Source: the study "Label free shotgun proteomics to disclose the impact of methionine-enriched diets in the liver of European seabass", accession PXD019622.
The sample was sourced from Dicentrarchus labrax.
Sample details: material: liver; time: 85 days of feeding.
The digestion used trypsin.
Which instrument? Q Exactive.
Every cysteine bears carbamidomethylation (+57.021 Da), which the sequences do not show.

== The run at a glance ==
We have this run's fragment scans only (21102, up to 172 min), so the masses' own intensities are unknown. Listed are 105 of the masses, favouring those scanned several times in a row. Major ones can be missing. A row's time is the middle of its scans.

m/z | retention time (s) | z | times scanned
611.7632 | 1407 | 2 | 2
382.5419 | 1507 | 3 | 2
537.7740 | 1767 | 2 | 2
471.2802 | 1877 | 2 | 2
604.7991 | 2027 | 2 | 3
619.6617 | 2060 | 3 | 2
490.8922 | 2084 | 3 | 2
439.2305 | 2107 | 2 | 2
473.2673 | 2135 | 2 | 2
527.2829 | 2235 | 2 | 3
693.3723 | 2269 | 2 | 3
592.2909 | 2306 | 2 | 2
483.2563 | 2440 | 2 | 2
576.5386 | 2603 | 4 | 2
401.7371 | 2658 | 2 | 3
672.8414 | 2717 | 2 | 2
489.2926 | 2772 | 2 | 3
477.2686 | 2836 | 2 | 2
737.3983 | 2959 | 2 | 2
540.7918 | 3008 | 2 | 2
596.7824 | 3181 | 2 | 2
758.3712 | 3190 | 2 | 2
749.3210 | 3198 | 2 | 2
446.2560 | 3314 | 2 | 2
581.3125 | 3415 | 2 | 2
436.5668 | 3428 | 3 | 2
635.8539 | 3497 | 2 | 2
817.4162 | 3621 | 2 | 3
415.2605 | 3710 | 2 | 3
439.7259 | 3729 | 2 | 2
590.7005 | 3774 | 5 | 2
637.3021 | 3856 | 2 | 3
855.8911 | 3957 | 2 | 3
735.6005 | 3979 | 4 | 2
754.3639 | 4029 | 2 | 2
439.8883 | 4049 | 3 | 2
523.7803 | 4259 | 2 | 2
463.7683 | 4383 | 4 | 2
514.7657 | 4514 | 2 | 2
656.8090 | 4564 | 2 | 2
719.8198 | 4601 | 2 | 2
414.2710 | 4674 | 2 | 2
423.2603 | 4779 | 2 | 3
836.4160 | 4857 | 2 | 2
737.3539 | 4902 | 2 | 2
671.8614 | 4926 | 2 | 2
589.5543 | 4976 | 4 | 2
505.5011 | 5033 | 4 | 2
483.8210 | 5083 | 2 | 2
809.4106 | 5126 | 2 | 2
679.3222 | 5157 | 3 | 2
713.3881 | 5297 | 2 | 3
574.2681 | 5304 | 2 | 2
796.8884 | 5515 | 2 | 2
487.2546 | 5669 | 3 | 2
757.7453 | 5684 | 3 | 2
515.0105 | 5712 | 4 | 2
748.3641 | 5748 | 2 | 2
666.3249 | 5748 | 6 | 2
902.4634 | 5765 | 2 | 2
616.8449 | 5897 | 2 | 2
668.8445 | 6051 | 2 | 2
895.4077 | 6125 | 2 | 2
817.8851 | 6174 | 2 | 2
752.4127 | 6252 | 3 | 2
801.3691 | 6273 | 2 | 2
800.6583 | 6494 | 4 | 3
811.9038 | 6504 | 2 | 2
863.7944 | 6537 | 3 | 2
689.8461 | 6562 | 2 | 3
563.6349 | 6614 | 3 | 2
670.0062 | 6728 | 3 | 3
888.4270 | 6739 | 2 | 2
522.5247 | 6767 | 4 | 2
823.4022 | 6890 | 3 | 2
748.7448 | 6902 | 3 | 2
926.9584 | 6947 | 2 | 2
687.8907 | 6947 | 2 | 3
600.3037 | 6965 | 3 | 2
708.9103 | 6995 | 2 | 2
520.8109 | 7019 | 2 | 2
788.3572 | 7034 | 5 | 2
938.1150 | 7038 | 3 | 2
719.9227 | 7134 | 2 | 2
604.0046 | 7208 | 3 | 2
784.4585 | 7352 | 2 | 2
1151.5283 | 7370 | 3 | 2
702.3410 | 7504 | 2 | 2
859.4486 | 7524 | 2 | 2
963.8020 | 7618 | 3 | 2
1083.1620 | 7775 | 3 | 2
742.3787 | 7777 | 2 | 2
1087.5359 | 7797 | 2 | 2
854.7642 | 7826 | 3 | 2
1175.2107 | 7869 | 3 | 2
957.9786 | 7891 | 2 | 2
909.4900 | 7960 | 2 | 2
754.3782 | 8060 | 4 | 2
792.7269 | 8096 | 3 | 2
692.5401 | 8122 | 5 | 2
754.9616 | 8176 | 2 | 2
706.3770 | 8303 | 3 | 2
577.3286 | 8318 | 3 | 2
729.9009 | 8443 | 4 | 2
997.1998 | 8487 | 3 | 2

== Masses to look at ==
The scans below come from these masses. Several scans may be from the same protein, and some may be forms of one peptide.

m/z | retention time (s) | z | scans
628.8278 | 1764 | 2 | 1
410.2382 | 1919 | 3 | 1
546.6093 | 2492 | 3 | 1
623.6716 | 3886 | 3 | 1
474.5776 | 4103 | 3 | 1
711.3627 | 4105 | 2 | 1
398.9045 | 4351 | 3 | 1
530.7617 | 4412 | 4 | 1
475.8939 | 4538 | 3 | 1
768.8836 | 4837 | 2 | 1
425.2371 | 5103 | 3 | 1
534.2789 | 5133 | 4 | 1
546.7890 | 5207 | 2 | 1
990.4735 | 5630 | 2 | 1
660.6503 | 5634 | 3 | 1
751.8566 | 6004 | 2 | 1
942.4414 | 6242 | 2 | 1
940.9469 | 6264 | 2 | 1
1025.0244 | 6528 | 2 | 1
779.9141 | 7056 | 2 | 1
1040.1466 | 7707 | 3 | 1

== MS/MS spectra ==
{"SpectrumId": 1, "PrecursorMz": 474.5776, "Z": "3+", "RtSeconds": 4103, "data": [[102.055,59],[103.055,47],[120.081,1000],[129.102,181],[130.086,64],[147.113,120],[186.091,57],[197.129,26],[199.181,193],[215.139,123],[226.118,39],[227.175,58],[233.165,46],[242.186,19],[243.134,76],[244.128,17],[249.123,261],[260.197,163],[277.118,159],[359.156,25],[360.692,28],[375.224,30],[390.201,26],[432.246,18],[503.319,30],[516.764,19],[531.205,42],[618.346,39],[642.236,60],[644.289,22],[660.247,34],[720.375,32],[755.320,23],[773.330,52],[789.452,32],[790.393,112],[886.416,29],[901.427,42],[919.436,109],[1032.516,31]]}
Interpretation: FELLEGDDKDLK
Conf.: 99%
Lower-ranked matches: none
Assigned peaks: {"102.055": "E immonium", "120.081": "F immonium", "129.102": "y1-H2O", "130.086": "y1-NH3", "147.113": "y1", "199.181": "internal LL-CO", "215.139": "internal EL-CO", "227.175": "internal LL", "242.186": "y2-H2O", "243.134": "internal EL", "244.128": "internal DK", "249.123": "a2", "260.197": "y2", "277.118": "b2", "359.156": "internal DDK", "375.224": "y3", "390.201": "b3", "503.319": "y4", "516.764": "y9^2", "618.346": "y5", "790.393": "y7", "901.427": "y8-H2O", "919.436": "y8", "1032.516": "y9"}

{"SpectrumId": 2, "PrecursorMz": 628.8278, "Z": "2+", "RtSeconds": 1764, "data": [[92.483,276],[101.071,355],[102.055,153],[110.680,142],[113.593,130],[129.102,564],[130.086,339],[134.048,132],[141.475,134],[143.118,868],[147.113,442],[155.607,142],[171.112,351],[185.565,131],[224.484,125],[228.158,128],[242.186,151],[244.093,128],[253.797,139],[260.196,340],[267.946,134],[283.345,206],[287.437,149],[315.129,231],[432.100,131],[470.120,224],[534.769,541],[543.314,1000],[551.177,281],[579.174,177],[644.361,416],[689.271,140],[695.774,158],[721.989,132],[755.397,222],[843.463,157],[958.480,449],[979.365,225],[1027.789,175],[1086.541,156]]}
Interpretation: AVQDAQTPEGLK
Conf.: 99%
Lower-ranked matches: none
Assigned peaks: {"101.071": "Q immonium", "102.055": "E immonium", "129.102": "y1-H2O", "130.086": "y1-NH3", "143.118": "a2", "147.113": "y1", "171.112": "b2", "242.186": "y2-H2O", "244.093": "internal QD", "260.196": "y2", "315.129": "internal QDA", "534.769": "y10-H2O^2", "543.314": "y5", "644.361": "y6", "755.397": "y7-NH3", "843.463": "y8", "958.480": "y9", "1086.541": "y10"}

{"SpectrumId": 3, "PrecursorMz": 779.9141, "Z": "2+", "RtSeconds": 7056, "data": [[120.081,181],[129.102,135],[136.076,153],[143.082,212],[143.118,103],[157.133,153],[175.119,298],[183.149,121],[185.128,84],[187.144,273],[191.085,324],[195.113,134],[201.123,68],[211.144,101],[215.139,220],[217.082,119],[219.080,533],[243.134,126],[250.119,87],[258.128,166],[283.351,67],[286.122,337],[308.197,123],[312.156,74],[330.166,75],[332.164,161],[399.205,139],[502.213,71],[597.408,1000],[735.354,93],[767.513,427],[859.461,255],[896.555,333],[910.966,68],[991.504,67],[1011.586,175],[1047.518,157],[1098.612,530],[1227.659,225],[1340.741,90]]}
Interpretation: SMLESDEGIPLLVR
Conf.: 99%
Lower-ranked matches: none
Assigned peaks: {"175.119": "y1", "183.149": "internal IP-CO", "191.085": "a2", "211.144": "internal IP", "215.139": "internal LE-CO", "217.082": "internal ES", "219.080": "b2", "243.134": "internal LE", "312.156": "internal LES-H2O", "330.166": "internal LES", "332.164": "b3", "597.408": "y5", "767.513": "y7", "896.555": "y8", "1011.586": "y9", "1098.612": "y10", "1227.659": "y11", "1340.741": "y12"}

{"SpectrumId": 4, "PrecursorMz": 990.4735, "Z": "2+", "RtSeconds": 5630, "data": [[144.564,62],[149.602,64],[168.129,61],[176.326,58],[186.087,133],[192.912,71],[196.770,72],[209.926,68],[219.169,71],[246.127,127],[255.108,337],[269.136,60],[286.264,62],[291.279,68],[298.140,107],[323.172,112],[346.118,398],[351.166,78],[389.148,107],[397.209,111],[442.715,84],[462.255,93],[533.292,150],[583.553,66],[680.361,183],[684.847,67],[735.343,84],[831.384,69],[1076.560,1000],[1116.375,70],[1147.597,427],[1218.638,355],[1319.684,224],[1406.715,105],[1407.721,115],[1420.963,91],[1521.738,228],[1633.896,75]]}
Interpretation: ANCIDSTAAPEAVFASEVK
Conf.: 99%
Lower-ranked matches: none
Assigned peaks: {"186.087": "b2", "298.140": "internal APE", "346.118": "b3", "389.148": "internal CID", "397.209": "internal PEAV", "462.255": "y4", "533.292": "y5", "680.361": "y6", "1076.560": "y10", "1147.597": "y11", "1218.638": "y12", "1319.684": "y13", "1406.715": "y14", "1407.721": "y14 iso1", "1521.738": "y15"}

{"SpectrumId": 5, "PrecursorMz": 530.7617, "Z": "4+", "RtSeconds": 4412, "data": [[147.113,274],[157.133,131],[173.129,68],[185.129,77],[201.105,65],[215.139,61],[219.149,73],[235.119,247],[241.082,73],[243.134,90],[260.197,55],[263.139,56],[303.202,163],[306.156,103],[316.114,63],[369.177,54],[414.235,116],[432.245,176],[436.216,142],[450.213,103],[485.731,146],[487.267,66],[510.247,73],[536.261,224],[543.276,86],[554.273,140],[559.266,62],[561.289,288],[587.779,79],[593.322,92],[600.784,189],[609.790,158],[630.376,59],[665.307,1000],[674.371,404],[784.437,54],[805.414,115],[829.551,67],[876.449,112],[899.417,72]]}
Interpretation: VYMRDPHAFTPMLEEGVK
Conf.: 99%
Lower-ranked matches: none
Assigned peaks: {"147.113": "y1", "215.139": "internal LE-CO", "235.119": "internal PH", "243.134": "internal LE", "263.139": "b2", "303.202": "y3", "306.156": "internal PHA", "316.114": "internal EEG", "414.235": "y4-H2O", "432.245": "y4", "450.213": "b7^2", "485.731": "b8^2", "543.276": "y5-H2O", "554.273": "internal PHAFT", "559.266": "b9^2", "561.289": "y5", "600.784": "b10-H2O^2", "609.790": "b10^2", "665.307": "b5", "674.371": "y6", "805.414": "y7", "899.417": "b7"}

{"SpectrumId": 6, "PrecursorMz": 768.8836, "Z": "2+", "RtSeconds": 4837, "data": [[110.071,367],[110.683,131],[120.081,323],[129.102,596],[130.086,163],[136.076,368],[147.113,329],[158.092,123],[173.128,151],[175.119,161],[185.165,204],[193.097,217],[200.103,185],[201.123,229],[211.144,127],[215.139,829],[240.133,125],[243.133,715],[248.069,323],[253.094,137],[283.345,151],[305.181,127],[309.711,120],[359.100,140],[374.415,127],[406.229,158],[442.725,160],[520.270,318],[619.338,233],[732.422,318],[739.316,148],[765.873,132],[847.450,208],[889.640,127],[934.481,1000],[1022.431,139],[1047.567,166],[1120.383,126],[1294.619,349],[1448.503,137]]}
Interpretation: IESCLSDLVNTSAK
Conf.: 99%
Lower-ranked matches: none
Assigned peaks: {"129.102": "y1-H2O", "130.086": "y1-NH3", "147.113": "y1", "201.123": "y2-NH3", "215.139": "a2", "243.133": "b2", "248.069": "internal SC", "305.181": "y3", "406.229": "y4", "520.270": "y5", "619.338": "y6", "732.422": "y7", "847.450": "y8", "934.481": "y9", "1047.567": "y10", "1294.619": "y12"}

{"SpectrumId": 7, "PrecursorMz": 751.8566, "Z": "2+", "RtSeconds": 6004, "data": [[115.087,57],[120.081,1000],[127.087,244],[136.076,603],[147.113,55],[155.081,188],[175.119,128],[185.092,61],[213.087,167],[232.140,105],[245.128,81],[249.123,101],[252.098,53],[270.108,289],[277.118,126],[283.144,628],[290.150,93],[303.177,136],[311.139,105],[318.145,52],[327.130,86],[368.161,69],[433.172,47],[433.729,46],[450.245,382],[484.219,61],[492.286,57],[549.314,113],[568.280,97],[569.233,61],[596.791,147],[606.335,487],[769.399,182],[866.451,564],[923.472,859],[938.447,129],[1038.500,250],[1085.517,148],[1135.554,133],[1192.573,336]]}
Interpretation: FYGPDGPYGVFAGR
Conf.: 99%
Lower-ranked matches: none
Assigned peaks: {"120.081": "F immonium", "127.087": "internal GP-CO", "136.076": "Y immonium", "155.081": "internal GP", "175.119": "y1", "185.092": "internal PD-CO", "213.087": "internal PD", "232.140": "y2", "270.108": "internal GPD", "283.144": "a2", "303.177": "y3", "311.139": "b2", "318.145": "internal YGP", "327.130": "internal GPDG", "368.161": "b3", "433.172": "internal YGPD", "433.729": "y8^2", "450.245": "y4", "549.314": "y5", "568.280": "y11^2", "596.791": "y12^2", "606.335": "y6", "769.399": "y7", "866.451": "y8", "923.472": "y9", "1038.500": "y10", "1135.554": "y11", "1192.573": "y12"}

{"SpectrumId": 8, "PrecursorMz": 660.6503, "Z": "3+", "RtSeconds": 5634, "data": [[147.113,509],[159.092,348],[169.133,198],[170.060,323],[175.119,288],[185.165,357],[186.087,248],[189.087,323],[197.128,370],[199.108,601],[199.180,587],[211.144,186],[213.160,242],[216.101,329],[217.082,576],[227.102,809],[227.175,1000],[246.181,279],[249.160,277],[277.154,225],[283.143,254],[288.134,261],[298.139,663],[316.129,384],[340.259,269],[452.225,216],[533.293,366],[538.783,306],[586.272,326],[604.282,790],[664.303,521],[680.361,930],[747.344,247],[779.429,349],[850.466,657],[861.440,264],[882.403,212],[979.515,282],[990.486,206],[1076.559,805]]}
Same neutral mass as scan 4, at another charge and at about the same time. Recurring here: scan 4's b2, y5, y6 and y10.
Interpretation: ANCIDSTAAPEAVFASEVK
Conf.: 99%
Lower-ranked matches: none
Assigned peaks: {"147.113": "y1", "186.087": "b2", "246.181": "y2", "298.139": "internal APE", "533.293": "y5", "538.783": "y10^2", "680.361": "y6", "779.429": "y7", "850.466": "y8", "979.515": "y9", "1076.559": "y10"}

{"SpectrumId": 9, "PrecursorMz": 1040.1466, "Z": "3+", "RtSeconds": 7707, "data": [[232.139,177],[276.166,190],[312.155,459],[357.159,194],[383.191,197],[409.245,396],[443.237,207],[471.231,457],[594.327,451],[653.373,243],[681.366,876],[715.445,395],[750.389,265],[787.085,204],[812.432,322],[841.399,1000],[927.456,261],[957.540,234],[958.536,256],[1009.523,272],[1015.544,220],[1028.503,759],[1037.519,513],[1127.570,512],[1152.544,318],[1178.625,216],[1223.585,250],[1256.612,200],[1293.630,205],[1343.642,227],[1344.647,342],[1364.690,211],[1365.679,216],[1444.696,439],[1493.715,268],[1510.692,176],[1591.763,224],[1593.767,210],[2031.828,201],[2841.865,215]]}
Interpretation: RDQAPICPVDASGCFTSEVTDFAGQYVK
Conf.: 99%
Lower-ranked matches: none
Assigned peaks: {"312.155": "internal PVD", "357.159": "internal CPV", "383.191": "internal PVDA", "409.245": "y3", "443.237": "a4", "471.231": "b4", "594.327": "y5", "653.373": "a6", "681.366": "b6", "812.432": "y7", "841.399": "b7", "927.456": "y8", "1009.523": "a9", "1028.503": "y9", "1037.519": "b9", "1127.570": "y10", "1152.544": "b10", "1223.585": "b11", "1256.612": "y11", "1343.642": "y12", "1344.647": "y12 iso1", "1444.696": "y13", "1591.763": "y14"}

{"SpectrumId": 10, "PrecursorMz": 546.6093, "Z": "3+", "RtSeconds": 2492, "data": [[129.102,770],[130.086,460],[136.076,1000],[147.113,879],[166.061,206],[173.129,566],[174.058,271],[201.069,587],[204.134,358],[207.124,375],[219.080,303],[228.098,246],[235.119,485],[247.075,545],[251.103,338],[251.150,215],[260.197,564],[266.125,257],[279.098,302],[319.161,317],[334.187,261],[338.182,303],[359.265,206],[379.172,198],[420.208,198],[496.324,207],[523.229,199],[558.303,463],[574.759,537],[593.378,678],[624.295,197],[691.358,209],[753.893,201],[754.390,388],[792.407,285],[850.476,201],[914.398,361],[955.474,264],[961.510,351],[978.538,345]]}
Interpretation: MDYLHQQEPHVIK
Conf.: 99%
Lower-ranked matches: none
Assigned peaks: {"129.102": "y1-H2O", "130.086": "y1-NH3", "136.076": "Y immonium", "147.113": "y1", "207.124": "internal PH-CO", "219.080": "a2", "235.119": "internal PH", "247.075": "b2", "251.103": "internal DY-CO", "251.150": "internal LH", "260.197": "y2", "266.125": "internal HQ", "279.098": "internal DY", "334.187": "internal PHV", "359.265": "y3", "496.324": "y4", "523.229": "internal HQQE", "558.303": "y9^2", "593.378": "y5", "753.893": "y12^2", "850.476": "y7", "961.510": "y8-NH3", "978.538": "y8"}

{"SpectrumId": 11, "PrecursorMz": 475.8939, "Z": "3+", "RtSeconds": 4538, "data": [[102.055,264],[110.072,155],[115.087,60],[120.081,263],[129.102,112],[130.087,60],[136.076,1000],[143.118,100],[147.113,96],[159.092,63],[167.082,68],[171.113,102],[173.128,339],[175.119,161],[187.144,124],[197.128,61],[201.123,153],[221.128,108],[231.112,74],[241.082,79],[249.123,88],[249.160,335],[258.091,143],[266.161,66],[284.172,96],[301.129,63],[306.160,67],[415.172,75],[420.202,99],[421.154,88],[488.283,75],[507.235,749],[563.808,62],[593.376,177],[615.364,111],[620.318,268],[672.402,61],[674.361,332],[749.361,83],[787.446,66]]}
Interpretation: VAFTEEEISNMR
Conf.: 99%
Lower-ranked matches: none
Assigned peaks: {"102.055": "E immonium", "120.081": "F immonium", "143.118": "a2", "171.113": "b2", "175.119": "y1", "306.160": "y2", "420.202": "y3", "507.235": "y4", "620.318": "y5", "749.361": "y6"}

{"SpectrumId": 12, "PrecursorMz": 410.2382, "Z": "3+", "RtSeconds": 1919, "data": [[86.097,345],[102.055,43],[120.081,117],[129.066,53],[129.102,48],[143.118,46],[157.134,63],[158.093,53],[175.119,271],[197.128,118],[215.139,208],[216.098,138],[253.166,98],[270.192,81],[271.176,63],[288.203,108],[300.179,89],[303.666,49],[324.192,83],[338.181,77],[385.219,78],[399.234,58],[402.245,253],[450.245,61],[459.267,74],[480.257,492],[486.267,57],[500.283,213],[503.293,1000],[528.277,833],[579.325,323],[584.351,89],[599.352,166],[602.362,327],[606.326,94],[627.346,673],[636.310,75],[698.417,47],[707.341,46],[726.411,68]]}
Interpretation: LREEVVTNIR
Conf.: 99%
Lower-ranked matches: none
Assigned peaks: {"86.097": "L/I immonium", "102.055": "E immonium", "158.093": "y1-NH3", "175.119": "y1", "216.098": "internal TN", "253.166": "b2-NH3", "270.192": "b2", "271.176": "y2-NH3", "288.203": "y2", "385.219": "y3-NH3", "399.234": "b3", "402.245": "y3", "480.257": "y8^2", "486.267": "y4-NH3", "500.283": "a4", "503.293": "y4", "528.277": "b4", "584.351": "y5-H2O", "599.352": "a5", "602.362": "y5", "627.346": "b5", "698.417": "a6", "726.411": "b6"}

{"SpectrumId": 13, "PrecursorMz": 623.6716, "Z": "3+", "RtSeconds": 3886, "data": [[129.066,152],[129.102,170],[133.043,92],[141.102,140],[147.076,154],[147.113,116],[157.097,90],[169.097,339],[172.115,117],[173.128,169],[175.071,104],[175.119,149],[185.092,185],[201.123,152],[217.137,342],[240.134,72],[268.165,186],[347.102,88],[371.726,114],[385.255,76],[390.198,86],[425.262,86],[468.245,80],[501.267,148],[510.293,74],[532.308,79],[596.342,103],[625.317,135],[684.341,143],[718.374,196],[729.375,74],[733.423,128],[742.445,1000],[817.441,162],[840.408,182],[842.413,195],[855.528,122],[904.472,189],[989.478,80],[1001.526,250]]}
Interpretation: SSPAVLEDSQLPLEQKK
Conf.: 90%
Lower-ranked matches: none
Assigned peaks: {"129.102": "y1-H2O", "147.076": "a2", "147.113": "y1", "175.071": "b2", "268.165": "internal PAV", "371.726": "y6^2", "385.255": "y3-H2O", "468.245": "internal PLEQ", "510.293": "internal PAVLE", "532.308": "y4", "596.342": "internal PLEQK", "625.317": "internal PAVLED", "742.445": "y6", "855.528": "y7"}

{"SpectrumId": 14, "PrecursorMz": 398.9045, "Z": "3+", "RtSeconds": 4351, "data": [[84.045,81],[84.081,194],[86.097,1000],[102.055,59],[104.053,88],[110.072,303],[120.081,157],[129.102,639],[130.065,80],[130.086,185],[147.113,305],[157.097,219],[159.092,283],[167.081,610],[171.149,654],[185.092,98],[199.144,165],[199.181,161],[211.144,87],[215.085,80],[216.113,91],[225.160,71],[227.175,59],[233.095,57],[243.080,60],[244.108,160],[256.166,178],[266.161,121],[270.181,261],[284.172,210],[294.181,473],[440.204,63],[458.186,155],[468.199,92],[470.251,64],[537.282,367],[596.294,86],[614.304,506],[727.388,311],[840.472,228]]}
Interpretation: VVGVLLGSWHK
Conf.: 99%
Lower-ranked matches: none
Assigned peaks: {"84.081": "K-NH3 immonium", "86.097": "L/I immonium", "110.072": "H immonium", "129.102": "y1-H2O", "130.086": "y1-NH3", "147.113": "y1", "157.097": "internal VG", "159.092": "W immonium", "171.149": "a2", "199.144": "b2", "199.181": "internal LL-CO", "227.175": "internal LL", "256.166": "b3", "266.161": "y2-H2O", "270.181": "internal GVL", "284.172": "y2", "468.199": "internal GSWH", "470.251": "y3", "596.294": "y5-H2O", "614.304": "y5", "727.388": "y6", "840.472": "y7"}

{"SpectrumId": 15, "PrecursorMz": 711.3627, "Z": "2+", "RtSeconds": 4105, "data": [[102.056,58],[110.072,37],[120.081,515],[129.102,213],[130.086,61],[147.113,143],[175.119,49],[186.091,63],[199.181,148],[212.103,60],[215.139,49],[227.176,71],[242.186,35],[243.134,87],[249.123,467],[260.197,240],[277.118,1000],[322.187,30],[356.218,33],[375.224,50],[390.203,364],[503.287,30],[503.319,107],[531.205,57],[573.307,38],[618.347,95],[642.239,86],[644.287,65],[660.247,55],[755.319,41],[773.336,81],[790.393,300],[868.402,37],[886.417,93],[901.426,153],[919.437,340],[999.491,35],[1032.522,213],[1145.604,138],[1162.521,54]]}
Same neutral mass as scan 1, in a different charge state and at about the same time. Shared peaks include scan 1's y1, y2, y3, y4, y5, y7, y8 and y9.
Interpretation: FELLEGDDKDLK
Conf.: 99%
Lower-ranked matches: none
Assigned peaks: {"102.056": "E immonium", "120.081": "F immonium", "129.102": "y1-H2O", "130.086": "y1-NH3", "147.113": "y1", "199.181": "internal LL-CO", "215.139": "internal EL-CO", "227.176": "internal LL", "242.186": "y2-H2O", "243.134": "internal EL", "249.123": "a2", "260.197": "y2", "277.118": "b2", "356.218": "internal ELL", "375.224": "y3", "390.203": "b3", "503.287": "b4", "503.319": "y4", "573.307": "y10^2", "618.347": "y5", "790.393": "y7", "901.426": "y8-H2O", "919.437": "y8", "1032.522": "y9", "1145.604": "y10", "1162.521": "b10"}

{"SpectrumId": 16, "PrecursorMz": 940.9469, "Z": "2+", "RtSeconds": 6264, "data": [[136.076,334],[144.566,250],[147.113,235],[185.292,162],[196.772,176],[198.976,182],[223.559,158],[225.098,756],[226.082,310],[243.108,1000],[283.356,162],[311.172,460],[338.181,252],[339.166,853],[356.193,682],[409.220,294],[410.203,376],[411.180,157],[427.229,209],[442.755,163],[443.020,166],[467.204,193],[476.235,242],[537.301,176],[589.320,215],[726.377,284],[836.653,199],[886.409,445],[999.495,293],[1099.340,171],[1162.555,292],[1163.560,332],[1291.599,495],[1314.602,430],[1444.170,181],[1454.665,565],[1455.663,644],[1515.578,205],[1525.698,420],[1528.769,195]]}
Interpretation: QNIAYEYLCHLEEAK
Conf.: 99%
Lower-ranked matches: none
Assigned peaks: {"136.076": "Y immonium", "147.113": "y1", "225.098": "b2-H2O", "226.082": "b2-NH3", "243.108": "b2", "338.181": "b3-H2O", "339.166": "b3-NH3", "356.193": "b3", "409.220": "b4-H2O", "410.203": "b4-NH3", "411.180": "internal LCH", "427.229": "b4", "476.235": "y4", "589.320": "y5", "726.377": "y6", "886.409": "y7", "999.495": "y8", "1162.555": "y9", "1163.560": "y9 iso1", "1291.599": "y10", "1454.665": "y11", "1455.663": "y11 iso1", "1525.698": "y12"}

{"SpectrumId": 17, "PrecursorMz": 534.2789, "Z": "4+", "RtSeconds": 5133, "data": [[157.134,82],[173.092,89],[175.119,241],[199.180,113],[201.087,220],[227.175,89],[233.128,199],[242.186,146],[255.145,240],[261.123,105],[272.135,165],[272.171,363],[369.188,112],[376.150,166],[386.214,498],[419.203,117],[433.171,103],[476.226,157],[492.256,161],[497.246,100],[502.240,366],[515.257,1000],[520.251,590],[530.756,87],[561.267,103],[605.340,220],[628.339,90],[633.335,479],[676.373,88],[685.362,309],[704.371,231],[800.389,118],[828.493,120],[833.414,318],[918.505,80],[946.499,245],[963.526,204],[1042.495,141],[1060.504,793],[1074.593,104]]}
Interpretation: RDFTLAELKPYDGLENPR
Conf.: 99%
Lower-ranked matches: none
Assigned peaks: {"173.092": "internal AE-CO", "175.119": "y1", "201.087": "internal AE", "233.128": "internal PY-CO", "242.186": "internal LK", "255.145": "y2-NH3", "261.123": "internal PY", "272.135": "b2", "272.171": "y2", "369.188": "y3-NH3", "376.150": "internal PYD", "386.214": "y3", "419.203": "b3", "433.171": "internal PYDG", "492.256": "a4", "497.246": "y4-H2O", "502.240": "b4-H2O", "515.257": "y4", "520.251": "b4", "530.756": "y9^2", "605.340": "a5", "628.339": "y5", "633.335": "b5", "676.373": "a6", "685.362": "y6", "704.371": "b6", "800.389": "y7", "833.414": "b7", "918.505": "a8", "946.499": "b8", "1042.495": "y9-H2O", "1060.504": "y9", "1074.593": "b9"}

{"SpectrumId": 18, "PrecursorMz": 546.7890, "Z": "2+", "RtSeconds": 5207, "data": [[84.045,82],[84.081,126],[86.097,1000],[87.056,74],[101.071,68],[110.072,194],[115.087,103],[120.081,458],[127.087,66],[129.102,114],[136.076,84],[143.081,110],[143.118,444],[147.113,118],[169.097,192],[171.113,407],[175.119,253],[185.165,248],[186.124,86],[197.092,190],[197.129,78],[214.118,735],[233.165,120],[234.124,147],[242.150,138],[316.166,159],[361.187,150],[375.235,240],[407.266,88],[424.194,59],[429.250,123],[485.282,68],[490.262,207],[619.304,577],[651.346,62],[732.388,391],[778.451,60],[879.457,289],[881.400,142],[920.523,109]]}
Interpretation: VNFLEDSLR
Conf.: 99%
Lower-ranked matches: none
Assigned peaks: {"84.045": "E-H2O immonium", "86.097": "L/I immonium", "87.056": "N immonium", "120.081": "F immonium", "175.119": "y1", "186.124": "a2", "197.092": "b2-NH3", "214.118": "b2", "361.187": "b3", "375.235": "y3", "490.262": "y4", "619.304": "y5", "732.388": "y6", "879.457": "y7"}

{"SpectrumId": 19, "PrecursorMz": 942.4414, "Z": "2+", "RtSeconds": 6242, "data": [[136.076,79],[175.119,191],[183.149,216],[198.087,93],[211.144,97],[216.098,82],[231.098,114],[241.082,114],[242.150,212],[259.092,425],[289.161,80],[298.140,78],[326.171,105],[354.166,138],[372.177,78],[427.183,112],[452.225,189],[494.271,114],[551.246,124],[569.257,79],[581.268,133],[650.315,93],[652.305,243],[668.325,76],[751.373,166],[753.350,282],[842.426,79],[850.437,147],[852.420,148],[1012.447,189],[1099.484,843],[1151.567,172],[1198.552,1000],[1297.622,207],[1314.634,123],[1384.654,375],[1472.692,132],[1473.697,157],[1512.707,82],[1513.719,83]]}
Interpretation: EEIQSVVSCVTAEYNR
Conf.: 99%
Lower-ranked matches: none
Assigned peaks: {"136.076": "Y immonium", "175.119": "y1", "198.087": "internal QS-H2O", "216.098": "internal QS", "231.098": "a2", "241.082": "b2-H2O", "242.150": "internal IQ", "259.092": "b2", "289.161": "y2", "354.166": "b3-H2O", "372.177": "b3", "452.225": "y3", "569.257": "b5-H2O", "581.268": "y4", "652.305": "y5", "668.325": "b6-H2O", "753.350": "y6", "852.420": "y7", "1012.447": "y8", "1099.484": "y9", "1198.552": "y10", "1297.622": "y11", "1384.654": "y12", "1512.707": "y13", "1513.719": "y13 iso1"}
Likely interfering peptide: AEPLGTYSDVVVGGTFDR, 2+, precursor 941.96. Ions: b3 298.140, y7 751.373, y8 850.437, y11 1151.567, y12 1314.634, y14 1472.692

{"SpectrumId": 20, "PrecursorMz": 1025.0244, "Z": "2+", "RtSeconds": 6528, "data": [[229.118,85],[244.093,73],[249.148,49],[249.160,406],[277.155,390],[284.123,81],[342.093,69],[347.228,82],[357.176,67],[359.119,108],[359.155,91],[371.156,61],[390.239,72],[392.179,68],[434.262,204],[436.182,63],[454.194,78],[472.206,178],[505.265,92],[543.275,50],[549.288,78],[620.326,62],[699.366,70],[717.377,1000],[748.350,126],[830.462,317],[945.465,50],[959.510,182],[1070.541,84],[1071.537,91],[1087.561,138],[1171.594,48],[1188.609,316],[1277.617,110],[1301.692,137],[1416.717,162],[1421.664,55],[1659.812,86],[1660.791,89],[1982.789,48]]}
Interpretation: LYLDQDLTQELPADSTVK
Conf.: 99%
Lower-ranked matches: none
Assigned peaks: {"229.118": "internal LD", "244.093": "internal DQ", "249.160": "a2", "277.155": "b2", "284.123": "internal PAD", "347.228": "y3", "357.176": "internal LDQ", "359.119": "internal DQD", "359.155": "internal TQE", "371.156": "internal PADS", "390.239": "b3", "392.179": "internal YLD", "434.262": "y4", "472.206": "internal LDQD", "505.265": "b4", "549.288": "y5", "620.326": "y6", "699.366": "y7-H2O", "717.377": "y7", "748.350": "b6", "830.462": "y8", "959.510": "y9", "1070.541": "y10-NH3", "1071.537": "y10-NH3 iso1", "1087.561": "y10", "1171.594": "y11-NH3", "1188.609": "y11", "1301.692": "y12", "1416.717": "y13", "1659.812": "y15"}

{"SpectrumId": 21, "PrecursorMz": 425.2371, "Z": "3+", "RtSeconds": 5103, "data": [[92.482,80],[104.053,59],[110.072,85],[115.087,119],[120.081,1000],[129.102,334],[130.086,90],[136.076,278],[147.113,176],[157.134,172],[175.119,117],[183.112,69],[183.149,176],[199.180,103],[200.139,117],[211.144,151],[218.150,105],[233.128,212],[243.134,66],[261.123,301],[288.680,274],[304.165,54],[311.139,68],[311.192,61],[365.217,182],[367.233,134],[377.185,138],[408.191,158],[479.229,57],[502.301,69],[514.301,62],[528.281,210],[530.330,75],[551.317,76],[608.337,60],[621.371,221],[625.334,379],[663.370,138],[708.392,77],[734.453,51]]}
Interpretation: YKPLFPYFAK
Conf.: 99%
Lower-ranked matches: none
Assigned peaks: {"120.081": "F immonium", "129.102": "y1-H2O", "130.086": "y1-NH3", "136.076": "Y immonium", "147.113": "y1", "183.112": "y3^2", "183.149": "internal PL-CO", "200.139": "y2-H2O", "211.144": "internal PL", "218.150": "y2", "233.128": "internal PY-CO", "261.123": "internal PY", "311.139": "internal YF", "365.217": "y3", "408.191": "internal FPY", "479.229": "internal PYFA", "502.301": "b4", "528.281": "y4", "625.334": "y5"}

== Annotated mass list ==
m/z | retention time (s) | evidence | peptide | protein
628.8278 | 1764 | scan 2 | AVQDAQTPEGLK | iqgap2
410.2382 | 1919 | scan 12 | LREEVVTNIR | iqgap2
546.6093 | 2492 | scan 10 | MDYLHQQEPHVIK | iqgap2
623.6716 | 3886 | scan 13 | SSPAVLEDSQLPLEQKK | iqgap2
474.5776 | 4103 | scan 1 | FELLEGDDKDLK | iqgap2
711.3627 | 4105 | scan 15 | FELLEGDDKDLK | iqgap2
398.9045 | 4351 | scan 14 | VVGVLLGSWHK | psmd7
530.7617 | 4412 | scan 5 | VYMRDPHAFTPMLEEGVK | pyroxd2
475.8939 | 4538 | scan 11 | VAFTEEEISNMR | iqgap2
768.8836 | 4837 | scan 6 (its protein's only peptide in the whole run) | IESCLSDLVNTSAK | cog4 (rests on one peptide)
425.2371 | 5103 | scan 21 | YKPLFPYFAK | iars1
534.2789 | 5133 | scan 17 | RDFTLAELKPYDGLENPR | pgrmc1
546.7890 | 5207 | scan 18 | VNFLEDSLR | mospd2
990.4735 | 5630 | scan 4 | ANCIDSTAAPEAVFASEVK | rRNA 2'-O-methyltransferase fibrillarin (A0A8P4K576)
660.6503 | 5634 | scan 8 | ANCIDSTAAPEAVFASEVK | rRNA 2'-O-methyltransferase fibrillarin (A0A8P4K576)
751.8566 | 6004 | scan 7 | FYGPDGPYGVFAGR | pgrmc1
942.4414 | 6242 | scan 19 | EEIQSVVSCVTAEYNR | iqgap2
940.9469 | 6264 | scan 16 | QNIAYEYLCHLEEAK | iqgap2
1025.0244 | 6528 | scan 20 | LYLDQDLTQELPADSTVK | iars1
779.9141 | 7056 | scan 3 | SMLESDEGIPLLVR | Diaphanous related formin 1 (A0A8C4I047)
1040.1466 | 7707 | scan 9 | RDQAPICPVDASGCFTSEVTDFAGQYVK | iars1

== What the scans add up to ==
- Scans 1, 2, 10, 11, 12, 13, 15, 16 and 19: 8 peptides of IQ motif containing GTPase activating protein 2 (iqgap2, A0A8C4IQQ0). These scans cover residues 34-48, 172-183, 731-746, 777-789, 900-909, 1376-1387 and 1433-1461 of its 1664 residues.
- Scans 7 and 17: 2 peptides of Membrane-associated progesterone receptor component 1 (pgrmc1, A0A8P4KEQ8). These scans cover residues 60-77 and 95-108 of its 181 residues.
- Scans 9, 20 and 21: 3 peptides of Isoleucine--tRNA ligase, cytoplasmic (iars1, A0A8C4EP23). These scans cover residues 285-294, 340-367 and 1188-1205 of its 1223 residues.